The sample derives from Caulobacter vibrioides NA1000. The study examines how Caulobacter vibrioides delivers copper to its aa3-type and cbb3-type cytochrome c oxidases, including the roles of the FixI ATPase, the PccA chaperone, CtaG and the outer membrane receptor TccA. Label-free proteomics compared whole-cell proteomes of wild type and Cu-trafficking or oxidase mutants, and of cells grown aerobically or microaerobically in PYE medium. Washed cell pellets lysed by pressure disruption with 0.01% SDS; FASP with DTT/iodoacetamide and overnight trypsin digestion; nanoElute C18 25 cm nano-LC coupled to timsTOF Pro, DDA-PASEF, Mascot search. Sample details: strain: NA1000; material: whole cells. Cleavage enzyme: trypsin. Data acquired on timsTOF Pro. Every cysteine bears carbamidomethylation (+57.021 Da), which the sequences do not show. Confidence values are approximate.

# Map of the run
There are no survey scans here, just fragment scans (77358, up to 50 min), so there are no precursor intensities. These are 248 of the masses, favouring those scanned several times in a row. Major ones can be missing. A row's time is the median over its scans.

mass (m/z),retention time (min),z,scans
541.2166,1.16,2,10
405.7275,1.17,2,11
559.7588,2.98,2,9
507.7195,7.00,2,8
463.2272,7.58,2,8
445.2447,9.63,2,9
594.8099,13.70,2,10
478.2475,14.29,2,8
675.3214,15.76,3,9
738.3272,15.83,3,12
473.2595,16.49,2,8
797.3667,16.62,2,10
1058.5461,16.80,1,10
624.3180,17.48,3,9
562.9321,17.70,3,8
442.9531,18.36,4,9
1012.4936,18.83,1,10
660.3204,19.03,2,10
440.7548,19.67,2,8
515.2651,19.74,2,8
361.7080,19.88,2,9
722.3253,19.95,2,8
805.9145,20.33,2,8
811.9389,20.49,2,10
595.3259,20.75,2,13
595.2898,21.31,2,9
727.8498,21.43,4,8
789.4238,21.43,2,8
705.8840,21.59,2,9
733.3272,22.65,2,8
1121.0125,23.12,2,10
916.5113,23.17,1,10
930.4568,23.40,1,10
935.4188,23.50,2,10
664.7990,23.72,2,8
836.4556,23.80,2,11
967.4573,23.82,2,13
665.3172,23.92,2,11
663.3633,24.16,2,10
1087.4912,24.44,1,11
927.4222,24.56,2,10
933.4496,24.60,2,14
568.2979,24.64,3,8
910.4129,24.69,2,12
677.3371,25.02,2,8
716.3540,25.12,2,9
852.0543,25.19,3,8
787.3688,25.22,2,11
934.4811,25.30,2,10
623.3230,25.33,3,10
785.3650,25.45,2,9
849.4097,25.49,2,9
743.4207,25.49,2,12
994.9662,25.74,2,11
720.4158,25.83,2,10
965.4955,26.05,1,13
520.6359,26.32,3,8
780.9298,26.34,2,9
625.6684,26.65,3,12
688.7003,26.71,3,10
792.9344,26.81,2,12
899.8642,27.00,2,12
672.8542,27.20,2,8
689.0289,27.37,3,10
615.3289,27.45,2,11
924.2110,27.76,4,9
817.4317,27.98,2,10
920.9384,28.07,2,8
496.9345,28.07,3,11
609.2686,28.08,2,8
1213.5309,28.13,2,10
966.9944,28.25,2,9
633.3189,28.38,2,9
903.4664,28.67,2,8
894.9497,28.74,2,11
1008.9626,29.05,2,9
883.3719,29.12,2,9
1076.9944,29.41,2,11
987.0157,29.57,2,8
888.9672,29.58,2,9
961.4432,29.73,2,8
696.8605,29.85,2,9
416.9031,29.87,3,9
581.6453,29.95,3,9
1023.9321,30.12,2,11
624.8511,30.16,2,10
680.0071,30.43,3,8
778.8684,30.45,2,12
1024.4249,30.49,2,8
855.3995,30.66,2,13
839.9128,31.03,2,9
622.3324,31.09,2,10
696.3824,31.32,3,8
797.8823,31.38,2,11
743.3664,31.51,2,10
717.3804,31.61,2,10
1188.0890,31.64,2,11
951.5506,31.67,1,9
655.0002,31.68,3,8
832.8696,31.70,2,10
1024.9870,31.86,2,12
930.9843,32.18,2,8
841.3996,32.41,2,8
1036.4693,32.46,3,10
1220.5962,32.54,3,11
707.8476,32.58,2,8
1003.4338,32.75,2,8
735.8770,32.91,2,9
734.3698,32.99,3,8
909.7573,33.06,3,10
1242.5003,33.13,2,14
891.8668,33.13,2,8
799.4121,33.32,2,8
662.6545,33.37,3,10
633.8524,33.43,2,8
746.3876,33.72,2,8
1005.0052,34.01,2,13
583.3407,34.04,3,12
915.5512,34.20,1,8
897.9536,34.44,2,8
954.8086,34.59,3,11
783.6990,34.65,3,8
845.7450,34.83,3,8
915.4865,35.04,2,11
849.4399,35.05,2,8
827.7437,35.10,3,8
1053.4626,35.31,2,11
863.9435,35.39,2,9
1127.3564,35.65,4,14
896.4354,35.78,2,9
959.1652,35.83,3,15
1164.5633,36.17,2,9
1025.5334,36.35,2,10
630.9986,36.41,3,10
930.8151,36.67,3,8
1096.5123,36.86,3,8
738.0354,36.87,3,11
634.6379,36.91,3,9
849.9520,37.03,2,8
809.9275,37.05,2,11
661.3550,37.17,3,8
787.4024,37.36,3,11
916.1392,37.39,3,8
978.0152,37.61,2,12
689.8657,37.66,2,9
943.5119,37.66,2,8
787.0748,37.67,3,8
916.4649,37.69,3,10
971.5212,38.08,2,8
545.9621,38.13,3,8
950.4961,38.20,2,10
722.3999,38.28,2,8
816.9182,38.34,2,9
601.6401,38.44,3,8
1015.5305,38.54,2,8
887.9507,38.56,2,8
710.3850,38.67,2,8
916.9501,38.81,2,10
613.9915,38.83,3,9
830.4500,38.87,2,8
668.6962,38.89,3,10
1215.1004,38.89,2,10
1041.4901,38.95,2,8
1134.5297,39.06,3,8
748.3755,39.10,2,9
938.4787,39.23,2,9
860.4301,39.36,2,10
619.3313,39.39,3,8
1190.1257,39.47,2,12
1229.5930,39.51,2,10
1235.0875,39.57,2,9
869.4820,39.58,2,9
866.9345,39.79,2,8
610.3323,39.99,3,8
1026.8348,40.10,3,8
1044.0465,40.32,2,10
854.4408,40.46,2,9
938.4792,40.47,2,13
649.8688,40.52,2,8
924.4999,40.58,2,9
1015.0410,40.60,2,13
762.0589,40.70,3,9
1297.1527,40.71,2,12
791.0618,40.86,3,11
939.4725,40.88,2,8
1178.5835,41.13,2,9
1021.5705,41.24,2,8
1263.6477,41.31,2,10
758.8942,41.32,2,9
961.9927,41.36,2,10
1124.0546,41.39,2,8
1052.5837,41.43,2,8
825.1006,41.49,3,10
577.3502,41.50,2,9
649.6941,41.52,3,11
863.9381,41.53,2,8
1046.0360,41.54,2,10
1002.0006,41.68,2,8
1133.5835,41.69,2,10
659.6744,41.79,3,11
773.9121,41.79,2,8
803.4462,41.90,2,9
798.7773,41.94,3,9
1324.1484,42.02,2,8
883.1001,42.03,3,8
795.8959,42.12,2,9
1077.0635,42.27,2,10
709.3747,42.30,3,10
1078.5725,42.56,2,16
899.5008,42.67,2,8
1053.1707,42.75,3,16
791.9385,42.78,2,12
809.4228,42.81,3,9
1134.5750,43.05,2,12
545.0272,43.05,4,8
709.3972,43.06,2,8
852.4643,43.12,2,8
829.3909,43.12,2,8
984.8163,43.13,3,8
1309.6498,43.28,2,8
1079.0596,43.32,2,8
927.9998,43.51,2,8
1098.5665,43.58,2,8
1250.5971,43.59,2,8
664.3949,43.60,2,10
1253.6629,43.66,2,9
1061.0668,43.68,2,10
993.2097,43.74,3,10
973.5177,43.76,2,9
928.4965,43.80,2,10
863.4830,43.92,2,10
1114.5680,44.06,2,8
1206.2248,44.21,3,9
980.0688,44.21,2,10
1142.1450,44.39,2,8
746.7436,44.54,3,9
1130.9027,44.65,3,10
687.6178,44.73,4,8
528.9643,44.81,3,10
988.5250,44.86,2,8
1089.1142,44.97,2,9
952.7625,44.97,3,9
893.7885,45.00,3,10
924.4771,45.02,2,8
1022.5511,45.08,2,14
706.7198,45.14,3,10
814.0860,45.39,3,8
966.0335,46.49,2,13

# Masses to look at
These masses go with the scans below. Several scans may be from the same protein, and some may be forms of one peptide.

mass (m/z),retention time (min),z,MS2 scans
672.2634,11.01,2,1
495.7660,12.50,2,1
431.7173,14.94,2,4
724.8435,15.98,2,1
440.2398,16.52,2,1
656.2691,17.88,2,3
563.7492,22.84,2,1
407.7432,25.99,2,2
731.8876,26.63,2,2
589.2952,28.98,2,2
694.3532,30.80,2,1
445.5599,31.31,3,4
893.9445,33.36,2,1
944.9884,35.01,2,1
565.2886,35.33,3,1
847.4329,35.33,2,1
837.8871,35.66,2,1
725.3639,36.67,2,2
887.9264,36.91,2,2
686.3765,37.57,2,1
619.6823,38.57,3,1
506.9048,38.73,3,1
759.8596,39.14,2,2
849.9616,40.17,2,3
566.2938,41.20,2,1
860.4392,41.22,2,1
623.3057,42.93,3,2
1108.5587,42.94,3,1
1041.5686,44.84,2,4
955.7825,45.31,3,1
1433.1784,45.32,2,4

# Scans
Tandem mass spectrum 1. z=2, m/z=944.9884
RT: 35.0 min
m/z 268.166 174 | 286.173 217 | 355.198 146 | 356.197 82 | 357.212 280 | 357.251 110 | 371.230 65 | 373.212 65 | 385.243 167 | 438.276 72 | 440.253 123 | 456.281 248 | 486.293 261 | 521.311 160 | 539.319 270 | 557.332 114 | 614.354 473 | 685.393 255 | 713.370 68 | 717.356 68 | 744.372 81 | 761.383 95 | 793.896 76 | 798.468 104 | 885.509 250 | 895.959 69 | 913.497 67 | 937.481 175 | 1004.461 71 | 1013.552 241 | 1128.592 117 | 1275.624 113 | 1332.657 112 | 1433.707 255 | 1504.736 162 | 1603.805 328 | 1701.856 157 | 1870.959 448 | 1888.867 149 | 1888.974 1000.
Call: VSVVATGM(+15.99)DGASIAQIEPK (high, 99%)
Protein: Cell division protein FtsZ (ftsZ, B8H080)
Assignments: precursor = 1888.97, b7 = 614.35, y16 = 1603.81, int(SVVA) = 357.21, b6-18 = 539.32, y4 = 486.29, y6 = 685.39, y14 = 1433.71, y8 = 885.51, b5 = 456.28, y10 = 1013.55, b3 = 286.17, b3-18 = 268.17, b4 = 385.24, y15 = 1504.74, y3-18 = 355.20, y11 = 1128.59, b6 = 557.33, b14 = 1275.62, y13 = 1332.66, a4 = 357.25, y7 = 798.47, b8 = 761.38, y16-17^2+ = 793.90, b5-18 = 438.28, b11 = 1004.46, y14^2+ = 717.36, int(VVAT) = 371.23, y3 = 373.21

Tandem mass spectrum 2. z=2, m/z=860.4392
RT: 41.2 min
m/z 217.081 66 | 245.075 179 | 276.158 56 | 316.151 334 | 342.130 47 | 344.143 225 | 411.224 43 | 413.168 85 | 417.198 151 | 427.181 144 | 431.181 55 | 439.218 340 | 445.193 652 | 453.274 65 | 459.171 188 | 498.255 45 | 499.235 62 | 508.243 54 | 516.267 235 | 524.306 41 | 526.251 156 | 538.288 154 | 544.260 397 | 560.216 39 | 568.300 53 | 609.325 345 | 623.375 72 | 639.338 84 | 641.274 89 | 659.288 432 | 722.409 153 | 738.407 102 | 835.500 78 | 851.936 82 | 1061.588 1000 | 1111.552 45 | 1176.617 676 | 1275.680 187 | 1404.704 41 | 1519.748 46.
Call: SLDEVDPELLAVYEK (high, 99%)
Protein: ABC transporter-associated protein SufB (sufB, A0A0H3C9H3)
Assignments: y9 = 1061.59, y10 = 1176.62, b4 = 445.19, b6 = 659.29, b5 = 544.26, y5 = 609.33, y3 = 439.22, b3 = 316.15, a5 = 516.27, int(DEV) = 344.14, int(DEVD) = 459.17, y11 = 1275.68, int(DE) = 245.08, b5-18 = 526.25, y4 = 538.29, y6 = 722.41, a4 = 417.20, b4-18 = 427.18, b6-18 = 641.27, y7 = 835.50, int(PELLAV) = 623.38, int(DE-28) = 217.08, int(PELL) = 453.27, y2 = 276.16, int(DPE) = 342.13, y13 = 1519.75, b10 = 1111.55, int(PELLA) = 524.31

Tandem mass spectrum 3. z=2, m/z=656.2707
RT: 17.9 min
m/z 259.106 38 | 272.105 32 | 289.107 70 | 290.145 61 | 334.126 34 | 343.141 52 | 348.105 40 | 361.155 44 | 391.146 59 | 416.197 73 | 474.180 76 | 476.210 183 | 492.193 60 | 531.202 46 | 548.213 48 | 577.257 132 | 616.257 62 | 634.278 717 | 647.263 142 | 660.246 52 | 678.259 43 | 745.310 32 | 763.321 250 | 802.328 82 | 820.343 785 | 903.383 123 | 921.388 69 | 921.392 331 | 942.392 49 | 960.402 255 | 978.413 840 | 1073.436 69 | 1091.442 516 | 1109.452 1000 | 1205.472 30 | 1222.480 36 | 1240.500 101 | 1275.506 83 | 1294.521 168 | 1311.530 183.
Call: AMMGTGEGTGEDR (high, 99%)
Protein: Cell division protein FtsZ (ftsZ, B8H080)
Assignments: y11 = 1109.45, y10 = 978.41, y8 = 820.34, y6 = 634.28, y11-18 = 1091.44, y9 = 921.39, y10-18 = 960.40, y7 = 763.32, precursor = 1311.53, y4 = 476.21, precursor-18^2+ = 647.26, y5 = 577.26, y9-18 = 903.38, y12 = 1240.50, y8-18 = 802.33, b5-18 = 474.18, y2 = 290.15, b5 = 492.19, b4 = 391.15, b7-18 = 660.25, b6-18 = 531.20, b7 = 678.26, y12-18 = 1222.48, b3 = 334.13, y7-18 = 745.31

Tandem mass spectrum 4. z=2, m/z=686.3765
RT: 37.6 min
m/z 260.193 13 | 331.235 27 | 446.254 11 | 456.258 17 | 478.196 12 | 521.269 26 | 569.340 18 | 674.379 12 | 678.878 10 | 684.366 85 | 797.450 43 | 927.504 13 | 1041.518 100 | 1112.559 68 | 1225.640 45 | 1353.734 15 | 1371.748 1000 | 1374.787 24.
Call: ARLDIDLEDAIK (high, 99%)
Protein: DnaJ-class molecular chaperone (CCNA_02860, A0A0H3CBN0)
Assignments: precursor = 1371.75, b9 = 1041.52, b6 = 684.37, b10 = 1112.56, b11 = 1225.64, b7 = 797.45, y3 = 331.24, b9^2+ = 521.27, b5 = 569.34, b4 = 456.26, y2 = 260.19, y4 = 446.25

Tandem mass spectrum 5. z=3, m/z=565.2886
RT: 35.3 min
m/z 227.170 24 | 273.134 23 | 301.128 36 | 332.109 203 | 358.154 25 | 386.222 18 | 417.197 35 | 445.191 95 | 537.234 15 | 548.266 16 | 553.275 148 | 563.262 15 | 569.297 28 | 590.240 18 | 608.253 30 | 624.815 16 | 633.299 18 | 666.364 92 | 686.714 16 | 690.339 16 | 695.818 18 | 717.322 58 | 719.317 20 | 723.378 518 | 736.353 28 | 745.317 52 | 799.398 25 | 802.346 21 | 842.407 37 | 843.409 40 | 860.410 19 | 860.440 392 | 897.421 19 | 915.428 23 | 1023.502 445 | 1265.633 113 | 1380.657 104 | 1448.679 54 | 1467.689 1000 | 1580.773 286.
Call: IISDEIYHGLSYAGR (high, 99%)
Protein: Aminotransferase (CCNA_02539, A0A0H3CCD5)
Assignments: y13 = 1467.69, y7 = 723.38, y9 = 1023.50, y8 = 860.44, y14 = 1580.77, int(SDE) = 332.11, y5 = 553.28, y11 = 1265.63, y12 = 1380.66, int(ISDE) = 445.19, y6 = 666.36, y8-17 = 843.41, int(YH) = 301.13, int(YHG) = 358.15, int(YH-28) = 273.13

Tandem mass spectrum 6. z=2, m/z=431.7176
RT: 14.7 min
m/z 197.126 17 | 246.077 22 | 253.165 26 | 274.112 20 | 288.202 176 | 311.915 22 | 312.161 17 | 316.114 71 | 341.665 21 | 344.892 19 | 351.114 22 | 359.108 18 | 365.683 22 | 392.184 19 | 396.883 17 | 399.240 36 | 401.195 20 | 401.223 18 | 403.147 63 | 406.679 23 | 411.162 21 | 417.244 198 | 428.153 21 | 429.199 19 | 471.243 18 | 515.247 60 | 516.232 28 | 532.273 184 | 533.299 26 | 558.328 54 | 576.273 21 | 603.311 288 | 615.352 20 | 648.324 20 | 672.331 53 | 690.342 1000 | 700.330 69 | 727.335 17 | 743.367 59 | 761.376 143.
Call: TASADEIR (high, 99%)
Protein: DnaJ-class molecular chaperone (CCNA_02860, A0A0H3CBN0)
Assignments: y6 = 690.34, y5 = 603.31, y3 = 417.24, y4 = 532.27, y2 = 288.20, y7 = 761.38, int(ADE) = 316.11, int(SADE) = 403.15, y4-17 = 515.25, y7-18 = 743.37, y6-18 = 672.33, y3-18 = 399.24, int(ADEI) = 429.20

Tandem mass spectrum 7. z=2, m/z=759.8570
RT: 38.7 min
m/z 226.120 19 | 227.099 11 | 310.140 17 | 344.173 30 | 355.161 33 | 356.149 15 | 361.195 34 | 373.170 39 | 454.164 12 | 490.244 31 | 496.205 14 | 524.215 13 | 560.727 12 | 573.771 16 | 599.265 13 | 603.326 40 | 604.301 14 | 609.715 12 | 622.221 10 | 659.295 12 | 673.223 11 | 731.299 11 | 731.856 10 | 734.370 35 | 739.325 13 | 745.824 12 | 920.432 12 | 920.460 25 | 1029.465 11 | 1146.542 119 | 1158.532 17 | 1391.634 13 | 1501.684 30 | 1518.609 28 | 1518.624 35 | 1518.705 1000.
Call: KDEPEWMLEWR (high, 99%)
Protein: ABC transporter-associated protein SufB (sufB, A0A0H3C9H3)
Assignments: precursor = 1518.71, y8 = 1146.54, y4 = 603.33, b3 = 373.17, y5 = 734.37, y2 = 361.20, b3-18 = 355.16, y3 = 490.24, y2-17 = 344.17, b2-18 = 226.12, b9 = 1158.53, y8^2+ = 573.77, b3-17 = 356.15, b5 = 599.27, y6 = 920.43, b8 = 1029.47, b2-17 = 227.10

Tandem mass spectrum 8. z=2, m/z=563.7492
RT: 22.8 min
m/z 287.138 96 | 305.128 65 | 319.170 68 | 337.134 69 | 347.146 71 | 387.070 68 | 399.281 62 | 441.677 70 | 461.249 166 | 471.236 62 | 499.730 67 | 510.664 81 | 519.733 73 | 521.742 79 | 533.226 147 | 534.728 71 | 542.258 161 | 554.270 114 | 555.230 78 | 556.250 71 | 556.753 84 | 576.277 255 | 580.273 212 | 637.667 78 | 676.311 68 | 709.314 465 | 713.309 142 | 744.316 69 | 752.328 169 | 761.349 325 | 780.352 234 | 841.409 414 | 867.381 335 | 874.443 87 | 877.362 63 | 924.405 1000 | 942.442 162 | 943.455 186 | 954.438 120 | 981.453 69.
Call: no peptide assigned

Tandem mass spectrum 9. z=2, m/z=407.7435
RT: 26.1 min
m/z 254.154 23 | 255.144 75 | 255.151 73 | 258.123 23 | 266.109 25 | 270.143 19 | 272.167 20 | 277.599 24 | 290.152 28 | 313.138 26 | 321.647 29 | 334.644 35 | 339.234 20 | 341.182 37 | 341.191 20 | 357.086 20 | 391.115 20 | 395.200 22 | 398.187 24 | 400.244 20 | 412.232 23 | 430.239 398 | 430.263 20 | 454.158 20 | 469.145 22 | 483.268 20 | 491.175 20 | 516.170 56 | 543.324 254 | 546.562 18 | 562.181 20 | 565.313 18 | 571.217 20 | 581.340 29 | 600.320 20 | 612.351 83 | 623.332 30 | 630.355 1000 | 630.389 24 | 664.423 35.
Call: AISLSAPR (fairly high, 90%)
Protein: Cell division protein FtsZ (ftsZ, B8H080)
Assignments: y6 = 630.36, y4 = 430.24, b6 = 543.32, y6-18 = 612.35, y2-17 = 255.14, b3-18 = 254.15, y4-18 = 412.23, y2 = 272.17

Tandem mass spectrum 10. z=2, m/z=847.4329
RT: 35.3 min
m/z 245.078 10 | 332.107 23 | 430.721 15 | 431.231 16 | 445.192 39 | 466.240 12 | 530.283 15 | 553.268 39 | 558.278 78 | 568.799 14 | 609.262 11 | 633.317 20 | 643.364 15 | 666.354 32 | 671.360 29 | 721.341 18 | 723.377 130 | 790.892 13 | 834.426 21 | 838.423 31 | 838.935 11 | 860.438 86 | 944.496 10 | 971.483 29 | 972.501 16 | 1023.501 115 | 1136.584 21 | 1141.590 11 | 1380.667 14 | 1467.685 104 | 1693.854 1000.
Same neutral mass as scan 5, at another charge and at about the same time. The peaks in common include scan 5's y5, y6, y7, y8, y9 and y13.
Call: IISDEIYHGLSYAGR (high, 99%)
Protein: Aminotransferase (CCNA_02539, A0A0H3CCD5)
Assignments: precursor = 1693.85, y7 = 723.38, y9 = 1023.50, y13 = 1467.69, y8 = 860.44, b5 = 558.28, y5 = 553.27, int(ISDE) = 445.19, y6 = 666.35, precursor-18^2+ = 838.42, b6 = 671.36, b8 = 971.48, int(SDE) = 332.11, b7 = 834.43, y10 = 1136.58, y11^2+ = 633.32, y8^2+ = 430.72, a6 = 643.36, a5 = 530.28, y10^2+ = 568.80, y14^2+ = 790.89, y4 = 466.24, b10 = 1141.59, int(DE) = 245.08

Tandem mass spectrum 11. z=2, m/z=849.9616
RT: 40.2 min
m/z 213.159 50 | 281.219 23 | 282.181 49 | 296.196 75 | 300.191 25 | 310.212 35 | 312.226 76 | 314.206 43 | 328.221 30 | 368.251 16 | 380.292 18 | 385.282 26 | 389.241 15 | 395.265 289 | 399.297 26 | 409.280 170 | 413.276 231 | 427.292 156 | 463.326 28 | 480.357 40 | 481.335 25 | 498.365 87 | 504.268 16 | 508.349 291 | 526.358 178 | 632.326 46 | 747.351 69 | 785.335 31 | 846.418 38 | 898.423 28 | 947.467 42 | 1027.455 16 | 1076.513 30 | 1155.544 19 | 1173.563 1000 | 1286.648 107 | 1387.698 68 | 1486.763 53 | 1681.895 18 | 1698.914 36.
Call: LVVTLPETVDQDLEK (high, 99%)
Protein: DnaJ-class molecular chaperone (CCNA_02860, A0A0H3CBN0)
Assignments: y10 = 1173.56, b5-18 = 508.35, b4-18 = 395.27, b4 = 413.28, b5 = 526.36, y11 = 1286.65, a5 = 498.37, b3 = 312.23, int(VTL-18) = 296.20, y6 = 747.35, y12 = 1387.70, y13 = 1486.76, b2 = 213.16, int(VVT-18) = 282.18, y5 = 632.33, int(VTL) = 314.21, y8 = 947.47, y7 = 846.42, precursor = 1698.91, y9 = 1076.51, a4 = 385.28, int(VVT) = 300.19, y10-18 = 1155.54, y4 = 504.27, y3 = 389.24

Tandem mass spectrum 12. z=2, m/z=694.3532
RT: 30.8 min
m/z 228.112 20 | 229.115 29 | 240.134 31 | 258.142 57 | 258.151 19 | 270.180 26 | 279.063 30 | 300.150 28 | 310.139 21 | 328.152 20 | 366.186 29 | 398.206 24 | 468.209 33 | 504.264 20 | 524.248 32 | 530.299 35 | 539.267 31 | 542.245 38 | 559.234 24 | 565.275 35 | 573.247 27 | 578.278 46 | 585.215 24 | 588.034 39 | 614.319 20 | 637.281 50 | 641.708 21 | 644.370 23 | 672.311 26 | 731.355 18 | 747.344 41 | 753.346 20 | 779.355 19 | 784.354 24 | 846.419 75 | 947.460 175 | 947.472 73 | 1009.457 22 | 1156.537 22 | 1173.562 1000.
Compared with scan 11, this peptide measures about 311.22 Da lighter. Shared peaks include that scan's y4, y6, y7, y8 and y10.
Call: TLPETVDQDLEK (fairly high, 90%)
Protein: DnaJ-class molecular chaperone (CCNA_02860, A0A0H3CBN0)
Assignments: y10 = 1173.56, y7 = 846.42, y8 = 947.47, y2-18 = 258.14, y10-18^2+ = 578.28, y6 = 747.34, int(PETVD) = 542.25, y10-17 = 1156.54, int(PET-18) = 310.14, y5-18 = 614.32, int(PET) = 328.15, y4 = 504.26

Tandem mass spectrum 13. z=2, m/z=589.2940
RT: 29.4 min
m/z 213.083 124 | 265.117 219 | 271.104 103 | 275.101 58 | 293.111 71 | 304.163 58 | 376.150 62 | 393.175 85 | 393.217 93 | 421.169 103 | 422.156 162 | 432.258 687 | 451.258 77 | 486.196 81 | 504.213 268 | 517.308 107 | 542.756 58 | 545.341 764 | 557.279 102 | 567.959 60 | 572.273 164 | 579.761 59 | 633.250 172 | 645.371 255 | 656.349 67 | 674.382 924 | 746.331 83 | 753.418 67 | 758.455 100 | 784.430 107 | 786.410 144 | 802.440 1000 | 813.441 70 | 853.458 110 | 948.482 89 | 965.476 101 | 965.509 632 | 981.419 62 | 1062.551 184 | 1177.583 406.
Call: DPYQELGVTR (high, 99%)
Protein: DnaJ-class molecular chaperone (CCNA_02860, A0A0H3CBN0)
Assignments: y7 = 802.44, y6 = 674.38, y5 = 545.34, y4 = 432.26, y8 = 965.51, precursor = 1177.58, b4 = 504.21, y9 = 1062.55, b5 = 633.25, b2 = 213.08, y7-18 = 784.43, int(YQE) = 421.17, y7-17^2+ = 393.22, y8-17 = 948.48, b6 = 746.33, b4-18 = 486.20, b3 = 376.15

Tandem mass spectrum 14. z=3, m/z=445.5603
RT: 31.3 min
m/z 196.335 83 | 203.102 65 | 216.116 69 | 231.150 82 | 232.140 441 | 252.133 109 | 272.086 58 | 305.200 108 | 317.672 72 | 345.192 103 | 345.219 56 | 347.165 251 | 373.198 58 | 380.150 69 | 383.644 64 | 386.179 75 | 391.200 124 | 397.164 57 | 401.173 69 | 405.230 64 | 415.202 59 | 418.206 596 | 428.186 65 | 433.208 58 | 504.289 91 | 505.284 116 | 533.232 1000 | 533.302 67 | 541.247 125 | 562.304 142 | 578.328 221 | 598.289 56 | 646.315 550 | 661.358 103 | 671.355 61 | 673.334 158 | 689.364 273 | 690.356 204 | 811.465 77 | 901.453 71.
Call: KFDLGQIDADGR (high, 99%)
Protein: DnaJ-class molecular chaperone (CCNA_02860, A0A0H3CBN0)
Assignments: y5 = 533.23, y4 = 418.21, y6 = 646.32, y2 = 232.14, b6 = 689.36, y3 = 347.17, b3 = 391.20, b4 = 504.29, y4-17 = 401.17, b6-18 = 671.36, int(FDLG) = 433.21

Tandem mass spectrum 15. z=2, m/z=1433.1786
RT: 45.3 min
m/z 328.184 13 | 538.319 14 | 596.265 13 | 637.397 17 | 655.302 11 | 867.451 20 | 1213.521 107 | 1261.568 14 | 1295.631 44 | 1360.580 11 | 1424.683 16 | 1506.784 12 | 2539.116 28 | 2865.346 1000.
Call: IVDPLVDDVAEEPLFPENNYYEER (fairly high, 90%)
Protein: Cell division protein FtsZ (ftsZ, B8H080)
Assignments: precursor = 2865.35, y9 = 1213.52, b12 = 1295.63, b8 = 867.45, b6 = 637.40, precursor-17^2+ = 1424.68, b5 = 538.32, b3 = 328.18, y4 = 596.27, y10 = 1360.58

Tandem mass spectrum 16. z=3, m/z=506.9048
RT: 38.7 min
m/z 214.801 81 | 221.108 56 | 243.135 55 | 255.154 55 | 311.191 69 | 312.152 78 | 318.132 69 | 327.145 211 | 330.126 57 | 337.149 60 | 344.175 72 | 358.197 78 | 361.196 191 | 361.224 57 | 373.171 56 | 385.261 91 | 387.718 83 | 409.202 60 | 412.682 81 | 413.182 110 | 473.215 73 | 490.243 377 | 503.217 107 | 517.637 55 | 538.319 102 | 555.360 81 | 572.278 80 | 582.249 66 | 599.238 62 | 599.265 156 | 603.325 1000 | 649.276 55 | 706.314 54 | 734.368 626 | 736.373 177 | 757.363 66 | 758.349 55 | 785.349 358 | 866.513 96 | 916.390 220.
Same neutral mass as scan 7, at another charge and at about the same time. Recurring here: scan 7's b3, b5, y2, y3, y4 and y5.
Call: KDEPEWMLEWR (high, 99%)
Protein: ABC transporter-associated protein SufB (sufB, A0A0H3C9H3)
Assignments: y4 = 603.33, y5 = 734.37, y3 = 490.24, b6 = 785.35, b7 = 916.39, y2 = 361.20, b5 = 599.27, int(PEW) = 413.18, y3-17 = 473.22, y2-17 = 344.18, b5-17 = 582.25, b3 = 373.17, int(LE) = 243.14

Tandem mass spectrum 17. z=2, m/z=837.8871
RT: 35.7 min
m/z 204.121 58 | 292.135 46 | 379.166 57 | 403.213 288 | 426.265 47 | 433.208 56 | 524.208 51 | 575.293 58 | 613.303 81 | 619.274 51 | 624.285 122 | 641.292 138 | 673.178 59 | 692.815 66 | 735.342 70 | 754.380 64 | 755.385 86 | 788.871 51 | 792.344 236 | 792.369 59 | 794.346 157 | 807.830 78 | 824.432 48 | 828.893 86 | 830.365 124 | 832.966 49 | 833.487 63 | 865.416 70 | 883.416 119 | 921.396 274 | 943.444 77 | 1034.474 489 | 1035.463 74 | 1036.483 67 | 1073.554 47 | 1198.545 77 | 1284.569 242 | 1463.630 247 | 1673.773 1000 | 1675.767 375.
Call: GAYVSYLEGCTAPMR (high, 99%)
Protein: ABC transporter-associated protein SufB (sufB, A0A0H3C9H3)
Assignments: y9 = 1034.47, y3 = 403.21, y8 = 921.40, y11 = 1284.57, y7 = 792.34, b6 = 641.29, b8 = 883.42, precursor-18^2+ = 828.89, y6 = 735.34, b8-18 = 865.42, b7 = 754.38, y5 = 575.29

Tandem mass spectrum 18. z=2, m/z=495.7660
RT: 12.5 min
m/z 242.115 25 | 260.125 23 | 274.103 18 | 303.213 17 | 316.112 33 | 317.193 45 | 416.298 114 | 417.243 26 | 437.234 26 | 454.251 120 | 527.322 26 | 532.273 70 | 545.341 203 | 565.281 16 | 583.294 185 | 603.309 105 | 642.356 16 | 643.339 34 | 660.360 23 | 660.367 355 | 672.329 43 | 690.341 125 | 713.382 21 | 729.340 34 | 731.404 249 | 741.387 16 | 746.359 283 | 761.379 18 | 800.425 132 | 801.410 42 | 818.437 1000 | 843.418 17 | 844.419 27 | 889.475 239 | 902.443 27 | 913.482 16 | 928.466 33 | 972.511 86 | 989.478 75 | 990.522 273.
Compared with scan 6, the neutral mass is about 128.10 Da heavier. Moved by the same mass: scan 6's y2 to 416.30 (y3 here), y3 to 545.34 (y4 here), y4 to 660.37 (y5 here), y5 to 731.40 (y6 here), y6 to 818.44 (y7 here).
Call: TASADEIRK (high, 99%)
Protein: DnaJ-class molecular chaperone (CCNA_02860, A0A0H3CBN0)
Assignments: y7 = 818.44, y5 = 660.37, precursor = 990.52, y6 = 731.40, y8 = 889.48, y4 = 545.34, y7-18 = 800.43, y3 = 416.30, y7-17 = 801.41, y5-17 = 643.34, int(ADE) = 316.11, b8 = 844.42, b3-18 = 242.12, b3 = 260.13, int(SAD) = 274.10, y2 = 303.21, y5-18 = 642.36
Likely interfering peptide: SGVYEHAAR/2 at m/z 495.24, with y3 = 317.19, y4 = 454.25, y5 = 583.29, y6 = 746.36, y8 = 902.44

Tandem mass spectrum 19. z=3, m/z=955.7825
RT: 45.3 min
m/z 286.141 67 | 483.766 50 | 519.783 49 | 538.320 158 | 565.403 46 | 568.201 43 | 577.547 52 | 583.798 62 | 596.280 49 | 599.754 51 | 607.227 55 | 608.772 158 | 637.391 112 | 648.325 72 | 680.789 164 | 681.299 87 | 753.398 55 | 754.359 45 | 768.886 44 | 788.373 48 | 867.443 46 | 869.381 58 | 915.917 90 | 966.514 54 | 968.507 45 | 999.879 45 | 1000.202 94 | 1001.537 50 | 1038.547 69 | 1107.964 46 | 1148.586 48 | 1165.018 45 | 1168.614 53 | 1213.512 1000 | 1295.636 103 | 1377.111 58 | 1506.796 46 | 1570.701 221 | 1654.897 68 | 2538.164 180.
Same neutral mass as scan 15, at another charge and at about the same time. The peaks in common include scan 15's b5, b6, b8, b12 and y9.
Call: IVDPLVDDVAEEPLFPENNYYEER (fairly high, 90%)
Protein: Cell division protein FtsZ (ftsZ, B8H080)
Assignments: y9 = 1213.51, y12 = 1570.70, y21 = 2538.16, y10^2+ = 680.79, b5 = 538.32, b6 = 637.39, b12 = 1295.64, int(DVA) = 286.14, b9 = 966.51, b11-18 = 1148.59, b8 = 867.44

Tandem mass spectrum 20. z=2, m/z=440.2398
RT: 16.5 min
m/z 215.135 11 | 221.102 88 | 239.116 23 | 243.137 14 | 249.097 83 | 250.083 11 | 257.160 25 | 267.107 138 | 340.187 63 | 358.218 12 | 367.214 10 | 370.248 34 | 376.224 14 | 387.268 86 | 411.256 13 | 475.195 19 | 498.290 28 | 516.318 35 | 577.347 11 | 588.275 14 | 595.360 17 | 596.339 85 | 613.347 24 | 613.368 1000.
Call: EHPELVR (high, 99%)
Protein: ABC transporter-associated protein SufB (sufB, A0A0H3C9H3)
Assignments: y5 = 613.37, b2 = 267.11, y3 = 387.27, y5-17 = 596.34, b2-18 = 249.10, int(PEL) = 340.19, y4 = 516.32, y3-17 = 370.25, y2-17 = 257.16, a2 = 239.12, b4-18 = 475.20, y5-18 = 595.36, b5-18 = 588.28

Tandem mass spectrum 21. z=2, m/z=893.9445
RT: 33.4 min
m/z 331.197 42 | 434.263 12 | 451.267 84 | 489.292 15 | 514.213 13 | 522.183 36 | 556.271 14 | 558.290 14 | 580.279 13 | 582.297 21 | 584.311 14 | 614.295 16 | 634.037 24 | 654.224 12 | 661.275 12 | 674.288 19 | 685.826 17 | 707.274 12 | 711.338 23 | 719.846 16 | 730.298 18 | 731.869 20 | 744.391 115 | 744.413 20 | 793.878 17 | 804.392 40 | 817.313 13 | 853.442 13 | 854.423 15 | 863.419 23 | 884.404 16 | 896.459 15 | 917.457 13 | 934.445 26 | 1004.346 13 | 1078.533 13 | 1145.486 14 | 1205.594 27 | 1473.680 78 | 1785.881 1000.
Call: SIIHMEFGQPSTGAPSK (high, 99%)
Protein: Aminotransferase (CCNA_02539, A0A0H3CCD5)
Assignments: y8 = 744.39, b4 = 451.27, y14 = 1473.68, y3 = 331.20, y12 = 1205.59, b6 = 711.34, b5 = 582.30, y15^2+ = 793.88, b14-18^2+ = 719.85, b11^2+ = 614.30, y9-18 = 854.42

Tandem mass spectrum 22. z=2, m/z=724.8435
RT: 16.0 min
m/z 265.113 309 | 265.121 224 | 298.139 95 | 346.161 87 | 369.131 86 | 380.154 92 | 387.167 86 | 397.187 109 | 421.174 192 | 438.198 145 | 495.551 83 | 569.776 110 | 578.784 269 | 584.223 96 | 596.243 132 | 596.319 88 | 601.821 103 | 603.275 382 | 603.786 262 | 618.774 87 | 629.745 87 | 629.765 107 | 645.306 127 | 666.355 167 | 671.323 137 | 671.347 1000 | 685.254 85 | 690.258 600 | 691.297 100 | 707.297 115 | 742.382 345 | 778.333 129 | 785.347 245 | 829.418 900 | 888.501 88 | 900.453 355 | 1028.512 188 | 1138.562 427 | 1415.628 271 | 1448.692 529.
Call: YEQQASAPQAQ(+0.98)AR (low, 50%); YEQQASAPQ(+0.98)AQAR (low, 45%)
Localization is not certain.
Protein: Cell division protein FtsZ (ftsZ, B8H080)
Assignments, taking the likeliest candidate: y6 = 671.35, y8 = 829.42, y11-18 = 1138.56, y9 = 900.45, y7 = 742.38, y11^2+ = 578.78, a2 = 265.12, b3 = 421.17, y10 = 1028.51, b7 = 778.33, b6 = 707.30, y11-18^2+ = 569.78

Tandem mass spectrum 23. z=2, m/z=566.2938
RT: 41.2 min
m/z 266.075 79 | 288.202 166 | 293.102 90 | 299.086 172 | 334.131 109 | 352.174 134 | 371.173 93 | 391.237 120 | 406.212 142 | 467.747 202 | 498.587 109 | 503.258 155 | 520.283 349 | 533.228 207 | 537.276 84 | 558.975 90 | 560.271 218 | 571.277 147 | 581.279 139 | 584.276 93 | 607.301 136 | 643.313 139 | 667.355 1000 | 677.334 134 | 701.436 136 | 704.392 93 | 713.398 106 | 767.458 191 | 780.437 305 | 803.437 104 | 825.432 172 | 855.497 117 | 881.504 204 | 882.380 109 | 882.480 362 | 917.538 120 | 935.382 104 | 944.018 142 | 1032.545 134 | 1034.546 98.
Call: SYTIFPFTR (high, 99%)
Protein: Flagellar biosynthetic protein FliR (fliR, Q45975)
Assignments: y5 = 667.36, y4 = 520.28, y6 = 780.44, y7 = 881.50, y4-17 = 503.26, y3-17 = 406.21

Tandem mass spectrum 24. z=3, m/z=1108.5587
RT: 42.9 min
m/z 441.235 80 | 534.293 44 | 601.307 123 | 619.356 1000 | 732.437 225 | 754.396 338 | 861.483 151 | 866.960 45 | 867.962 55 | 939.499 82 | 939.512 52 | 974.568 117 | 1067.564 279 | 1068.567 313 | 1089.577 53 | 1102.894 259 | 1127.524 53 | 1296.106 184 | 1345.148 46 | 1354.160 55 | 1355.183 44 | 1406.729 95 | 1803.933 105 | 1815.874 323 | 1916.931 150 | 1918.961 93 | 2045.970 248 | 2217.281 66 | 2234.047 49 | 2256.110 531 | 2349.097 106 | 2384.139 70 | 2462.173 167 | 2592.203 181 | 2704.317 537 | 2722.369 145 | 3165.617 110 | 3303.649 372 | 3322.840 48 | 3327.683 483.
Call: SAQSARPQLQPIETPQADDAEDLEIPSFLR via the M+1 peak (fairly high, 85%); other (very low, 15%)
Protein: Cell division protein FtsZ (ftsZ, B8H080)
Assignments: y5 = 619.36, b25 = 2704.32, y20 = 2256.11, b14^2+ = 754.40, y16 = 1815.87, b10 iso1 = 1068.57, b10 = 1067.56, y18 = 2045.97, y6 = 732.44, b24^2+ = 1296.11, b23 = 2462.17, y7 = 861.48, y17 = 1916.93, y24 = 2722.37, b6 = 601.31, y8 = 974.57, b22 = 2349.10, b17 = 1803.93, b13 = 1406.73, b18 = 1918.96, b9 = 939.50, int(PIET) = 441.24, y21 = 2384.14, y9 = 1089.58, b21 = 2234.05, b16^2+ = 866.96, b10^2+ = 534.29

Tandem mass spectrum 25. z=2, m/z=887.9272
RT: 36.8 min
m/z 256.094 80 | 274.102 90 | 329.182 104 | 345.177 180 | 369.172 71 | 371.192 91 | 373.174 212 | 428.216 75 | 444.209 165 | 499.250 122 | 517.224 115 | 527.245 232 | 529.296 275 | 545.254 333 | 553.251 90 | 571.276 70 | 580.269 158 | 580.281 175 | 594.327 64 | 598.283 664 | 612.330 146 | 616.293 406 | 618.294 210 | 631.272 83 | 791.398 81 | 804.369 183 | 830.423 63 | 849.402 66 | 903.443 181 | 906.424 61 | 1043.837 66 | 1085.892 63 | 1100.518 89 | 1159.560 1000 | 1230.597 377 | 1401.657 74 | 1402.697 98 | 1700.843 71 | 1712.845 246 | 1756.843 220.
Call: DTGVATAPGVDFDPVEGK (high, 99%)
Protein: Aminotransferase (CCNA_02539, A0A0H3CCD5)
Assignments: y11 = 1159.56, b7-18 = 598.28, b7 = 616.29, y12 = 1230.60, b6 = 545.25, y5 = 529.30, b6-18 = 527.25, b4 = 373.17, a4 = 345.18, y11^2+ = 580.28, b5 = 444.21, int(TGVA) = 329.18, y14 = 1402.70, b3 = 274.10, int(PGVDFD) = 631.27, y7 = 791.40, b3-18 = 256.09, y11-18^2+ = 571.28, y17^2+ = 830.42, y8 = 906.42

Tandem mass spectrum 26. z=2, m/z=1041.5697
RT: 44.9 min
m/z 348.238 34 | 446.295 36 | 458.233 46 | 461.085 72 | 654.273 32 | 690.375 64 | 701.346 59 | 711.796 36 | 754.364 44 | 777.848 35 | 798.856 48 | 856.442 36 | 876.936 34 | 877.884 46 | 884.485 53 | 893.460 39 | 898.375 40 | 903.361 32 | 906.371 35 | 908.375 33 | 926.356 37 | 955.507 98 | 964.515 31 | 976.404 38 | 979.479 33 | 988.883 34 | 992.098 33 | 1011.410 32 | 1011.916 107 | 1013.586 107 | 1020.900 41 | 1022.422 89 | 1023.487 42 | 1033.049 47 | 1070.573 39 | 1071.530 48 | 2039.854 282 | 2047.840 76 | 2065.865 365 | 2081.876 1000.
Call: ALMAAQNAIANPLLDEVSLK (low, 60%); other (low, 40%)
Protein: Cell division protein FtsZ (ftsZ, B8H080), if the peptide is right
Assignments: y9 = 1013.59, b10 = 955.51, y6 = 690.38, precursor-17^2+ = 1033.05, b8-17 = 754.36, y4 = 446.30

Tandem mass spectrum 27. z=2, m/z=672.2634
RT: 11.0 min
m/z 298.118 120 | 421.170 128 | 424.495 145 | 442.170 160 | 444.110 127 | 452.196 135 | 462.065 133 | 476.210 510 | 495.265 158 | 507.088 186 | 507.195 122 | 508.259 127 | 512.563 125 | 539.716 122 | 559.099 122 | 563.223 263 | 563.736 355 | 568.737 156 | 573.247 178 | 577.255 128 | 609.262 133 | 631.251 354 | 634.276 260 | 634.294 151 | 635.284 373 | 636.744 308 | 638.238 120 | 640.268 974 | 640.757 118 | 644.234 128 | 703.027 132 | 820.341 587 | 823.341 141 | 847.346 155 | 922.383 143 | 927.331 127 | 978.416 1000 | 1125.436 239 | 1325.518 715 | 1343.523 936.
Compared with scan 3, this peptide measures about 31.99 Da heavier. The peaks in common include that scan's y4, y5, y6, y8 and y10.
Call: AM(+15.99)M(+15.99)GTGEGTGEDR (high, 99%)
Protein: Cell division protein FtsZ (ftsZ, B8H080)
Assignments: y10 = 978.42, precursor = 1343.52, y8 = 820.34, y4 = 476.21, y12^2+ = 636.74, y11^2+ = 563.22, y6 = 634.28, y11 = 1125.44, y9-18^2+ = 452.20, y5 = 577.26

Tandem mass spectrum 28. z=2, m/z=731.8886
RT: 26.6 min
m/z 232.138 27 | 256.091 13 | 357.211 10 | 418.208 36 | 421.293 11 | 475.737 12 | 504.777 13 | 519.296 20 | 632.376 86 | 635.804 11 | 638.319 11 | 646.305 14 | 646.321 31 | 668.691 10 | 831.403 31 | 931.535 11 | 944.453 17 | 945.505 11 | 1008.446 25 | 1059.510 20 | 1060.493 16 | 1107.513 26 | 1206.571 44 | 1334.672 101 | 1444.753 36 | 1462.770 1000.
Against scan 14, the neutral mass is about 128.10 Da heavier. Recurring here: scan 14's y2, y4 and y6. Moved by the same mass: scan 14's b3 to 519.30 (b4 here).
Call: KKFDLGQIDADGR (high, 99%)
Protein: DnaJ-class molecular chaperone (CCNA_02860, A0A0H3CBN0)
Assignments: precursor = 1462.77, y12 = 1334.67, b5 = 632.38, y11 = 1206.57, y4 = 418.21, y6 = 646.32, y8 = 831.40, y2 = 232.14, b4 = 519.30, y10 = 1059.51

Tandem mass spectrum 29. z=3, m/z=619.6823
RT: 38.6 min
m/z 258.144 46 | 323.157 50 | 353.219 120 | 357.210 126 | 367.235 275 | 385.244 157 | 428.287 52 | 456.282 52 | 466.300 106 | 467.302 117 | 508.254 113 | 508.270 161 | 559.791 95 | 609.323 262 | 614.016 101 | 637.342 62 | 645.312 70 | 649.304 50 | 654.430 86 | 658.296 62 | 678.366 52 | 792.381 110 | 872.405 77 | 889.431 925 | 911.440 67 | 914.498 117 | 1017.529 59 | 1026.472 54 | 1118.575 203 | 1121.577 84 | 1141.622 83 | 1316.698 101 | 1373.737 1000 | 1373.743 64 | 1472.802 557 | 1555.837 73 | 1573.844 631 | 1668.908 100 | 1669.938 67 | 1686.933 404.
Call: GILTVGVVTKPFHFEGR (high, 99%)
Protein: Cell division protein FtsZ (ftsZ, B8H080)
Assignments: y12 = 1373.74, y7 = 889.43, y14 = 1573.84, y13 = 1472.80, y15 = 1686.93, b4-18 = 367.24, y10^2+ = 609.32, y9 = 1118.58, b4 = 385.24, y4 = 508.25, y6 = 792.38, b5-18 = 466.30, precursor-17^3+ = 614.02, y11 = 1316.70, y15-18 = 1668.91, y9^2+ = 559.79, y7-17 = 872.41, y14-18 = 1555.84, y5 = 645.31, int(PFHFE) = 658.30, y8 = 1017.53, int(VVTK) = 428.29, y12-18^2+ = 678.37, y5^2+ = 323.16, int(TVG) = 258.14

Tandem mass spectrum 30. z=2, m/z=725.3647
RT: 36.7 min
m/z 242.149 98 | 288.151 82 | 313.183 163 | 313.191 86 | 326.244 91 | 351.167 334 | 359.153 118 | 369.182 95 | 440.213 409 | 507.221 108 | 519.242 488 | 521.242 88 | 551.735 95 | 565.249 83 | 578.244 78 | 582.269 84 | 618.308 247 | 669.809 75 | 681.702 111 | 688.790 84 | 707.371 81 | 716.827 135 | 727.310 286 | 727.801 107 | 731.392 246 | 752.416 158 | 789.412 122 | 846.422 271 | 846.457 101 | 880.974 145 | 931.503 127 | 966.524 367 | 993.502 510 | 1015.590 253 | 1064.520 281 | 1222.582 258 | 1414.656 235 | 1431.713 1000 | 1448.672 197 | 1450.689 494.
Call: QVSAAFDIVGDAEK (high, 99%)
Protein: DnaJ-class molecular chaperone (CCNA_02860, A0A0H3CBN0)
Assignments: y9 = 993.50, y5 = 519.24, b5-17 = 440.21, y10 = 1064.52, y8 = 846.42, y12 = 1222.58, y6 = 618.31, y7 = 731.39, b9 = 931.50, b4-17 = 369.18

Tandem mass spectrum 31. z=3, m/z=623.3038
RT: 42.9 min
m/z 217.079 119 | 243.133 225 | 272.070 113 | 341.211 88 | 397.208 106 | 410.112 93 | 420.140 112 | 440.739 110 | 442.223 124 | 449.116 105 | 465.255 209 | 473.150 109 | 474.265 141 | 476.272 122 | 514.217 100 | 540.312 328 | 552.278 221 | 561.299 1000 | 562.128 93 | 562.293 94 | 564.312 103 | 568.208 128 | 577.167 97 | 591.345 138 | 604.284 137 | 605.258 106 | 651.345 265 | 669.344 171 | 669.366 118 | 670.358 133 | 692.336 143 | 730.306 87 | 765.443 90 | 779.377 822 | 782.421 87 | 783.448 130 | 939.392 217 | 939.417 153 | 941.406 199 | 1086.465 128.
Call: ELAQAGVIFCSMSEAVR (high, 99%)
Protein: ABC transporter-associated protein SufB (sufB, A0A0H3C9H3)
Assignments: y5 = 561.30, y7 = 779.38, b7-18 = 651.35, b2 = 243.13, b6-18 = 552.28, y8 = 939.39, y6 = 692.34, y4 = 474.27, y9 = 1086.47, b4 = 442.22, int(SE) = 217.08, b7 = 669.37, b8 = 782.42

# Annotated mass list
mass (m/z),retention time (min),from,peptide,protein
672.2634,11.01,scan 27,AM(+15.99)M(+15.99)GTGEGTGEDR,ftsZ
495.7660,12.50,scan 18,TASADEIRK,DnaJ-class molecular chaperone (A0A0H3CBN0)
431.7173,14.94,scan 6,TASADEIR,DnaJ-class molecular chaperone (A0A0H3CBN0)
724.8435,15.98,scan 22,YEQQASAPQAQ(+0.98)AR (site uncertain),ftsZ
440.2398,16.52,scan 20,EHPELVR,sufB
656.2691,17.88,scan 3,AMMGTGEGTGEDR,ftsZ
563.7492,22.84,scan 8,unlabelled,-
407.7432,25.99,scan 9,AISLSAPR,ftsZ
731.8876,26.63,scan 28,KKFDLGQIDADGR,DnaJ-class molecular chaperone (A0A0H3CBN0)
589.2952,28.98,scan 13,DPYQELGVTR,DnaJ-class molecular chaperone (A0A0H3CBN0)
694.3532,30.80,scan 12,TLPETVDQDLEK,DnaJ-class molecular chaperone (A0A0H3CBN0)
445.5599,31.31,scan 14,KFDLGQIDADGR,DnaJ-class molecular chaperone (A0A0H3CBN0)
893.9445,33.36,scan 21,SIIHMEFGQPSTGAPSK,Aminotransferase (A0A0H3CCD5)
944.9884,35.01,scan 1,VSVVATGM(+15.99)DGASIAQIEPK,ftsZ
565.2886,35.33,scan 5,IISDEIYHGLSYAGR,Aminotransferase (A0A0H3CCD5)
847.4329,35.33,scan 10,IISDEIYHGLSYAGR,Aminotransferase (A0A0H3CCD5)
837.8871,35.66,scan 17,GAYVSYLEGCTAPMR,sufB
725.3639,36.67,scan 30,QVSAAFDIVGDAEK,DnaJ-class molecular chaperone (A0A0H3CBN0)
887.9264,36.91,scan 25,DTGVATAPGVDFDPVEGK,Aminotransferase (A0A0H3CCD5)
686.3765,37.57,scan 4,ARLDIDLEDAIK,DnaJ-class molecular chaperone (A0A0H3CBN0)
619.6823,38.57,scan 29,GILTVGVVTKPFHFEGR,ftsZ
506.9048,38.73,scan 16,KDEPEWMLEWR,sufB
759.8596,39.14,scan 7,KDEPEWMLEWR,sufB
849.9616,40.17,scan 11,LVVTLPETVDQDLEK,DnaJ-class molecular chaperone (A0A0H3CBN0)
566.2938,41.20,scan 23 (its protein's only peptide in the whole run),SYTIFPFTR,fliR (rests on one peptide)
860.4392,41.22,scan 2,SLDEVDPELLAVYEK,sufB
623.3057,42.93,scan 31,ELAQAGVIFCSMSEAVR,sufB
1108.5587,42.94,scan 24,SAQSARPQLQPIETPQADDAEDLEIPSFLR via the M+1 peak,ftsZ
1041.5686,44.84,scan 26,ALMAAQNAIANPLLDEVSLK (uncertain),"ftsZ, if the peptide is right"
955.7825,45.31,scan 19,IVDPLVDDVAEEPLFPENNYYEER,ftsZ
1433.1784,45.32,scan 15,IVDPLVDDVAEEPLFPENNYYEER,ftsZ

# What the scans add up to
- Scans 1, 3, 9, 15, 19, 22, 24, 27 and 29: 7 peptides of Cell division protein FtsZ (ftsZ, B8H080). These scans cover residues 2-9, 128-144, 227-239, 312-330, 420-443 and 462-504 of its 508 residues. Scan 26 may belong here too.
- Scans 2, 7, 16, 17, 20 and 31: 5 peptides of ABC transporter-associated protein SufB (sufB, A0A0H3C9H3). These scans cover residues 46-56, 98-112, 150-173 and 237-251 of its 489 residues.
- Scans 4, 6, 11, 12, 13, 14, 18, 28 and 30: 9 peptides of DnaJ-class molecular chaperone (CCNA_02860, A0A0H3CBN0). These scans cover residues 4-22, 48-61, 63-75, 149-160 and 284-298 of its 314 residues.
- Scans 5, 10, 21 and 25: 3 peptides of Aminotransferase (CCNA_02539, A0A0H3CCD5). These scans cover residues 26-42, 190-204 and 331-348 of its 381 residues.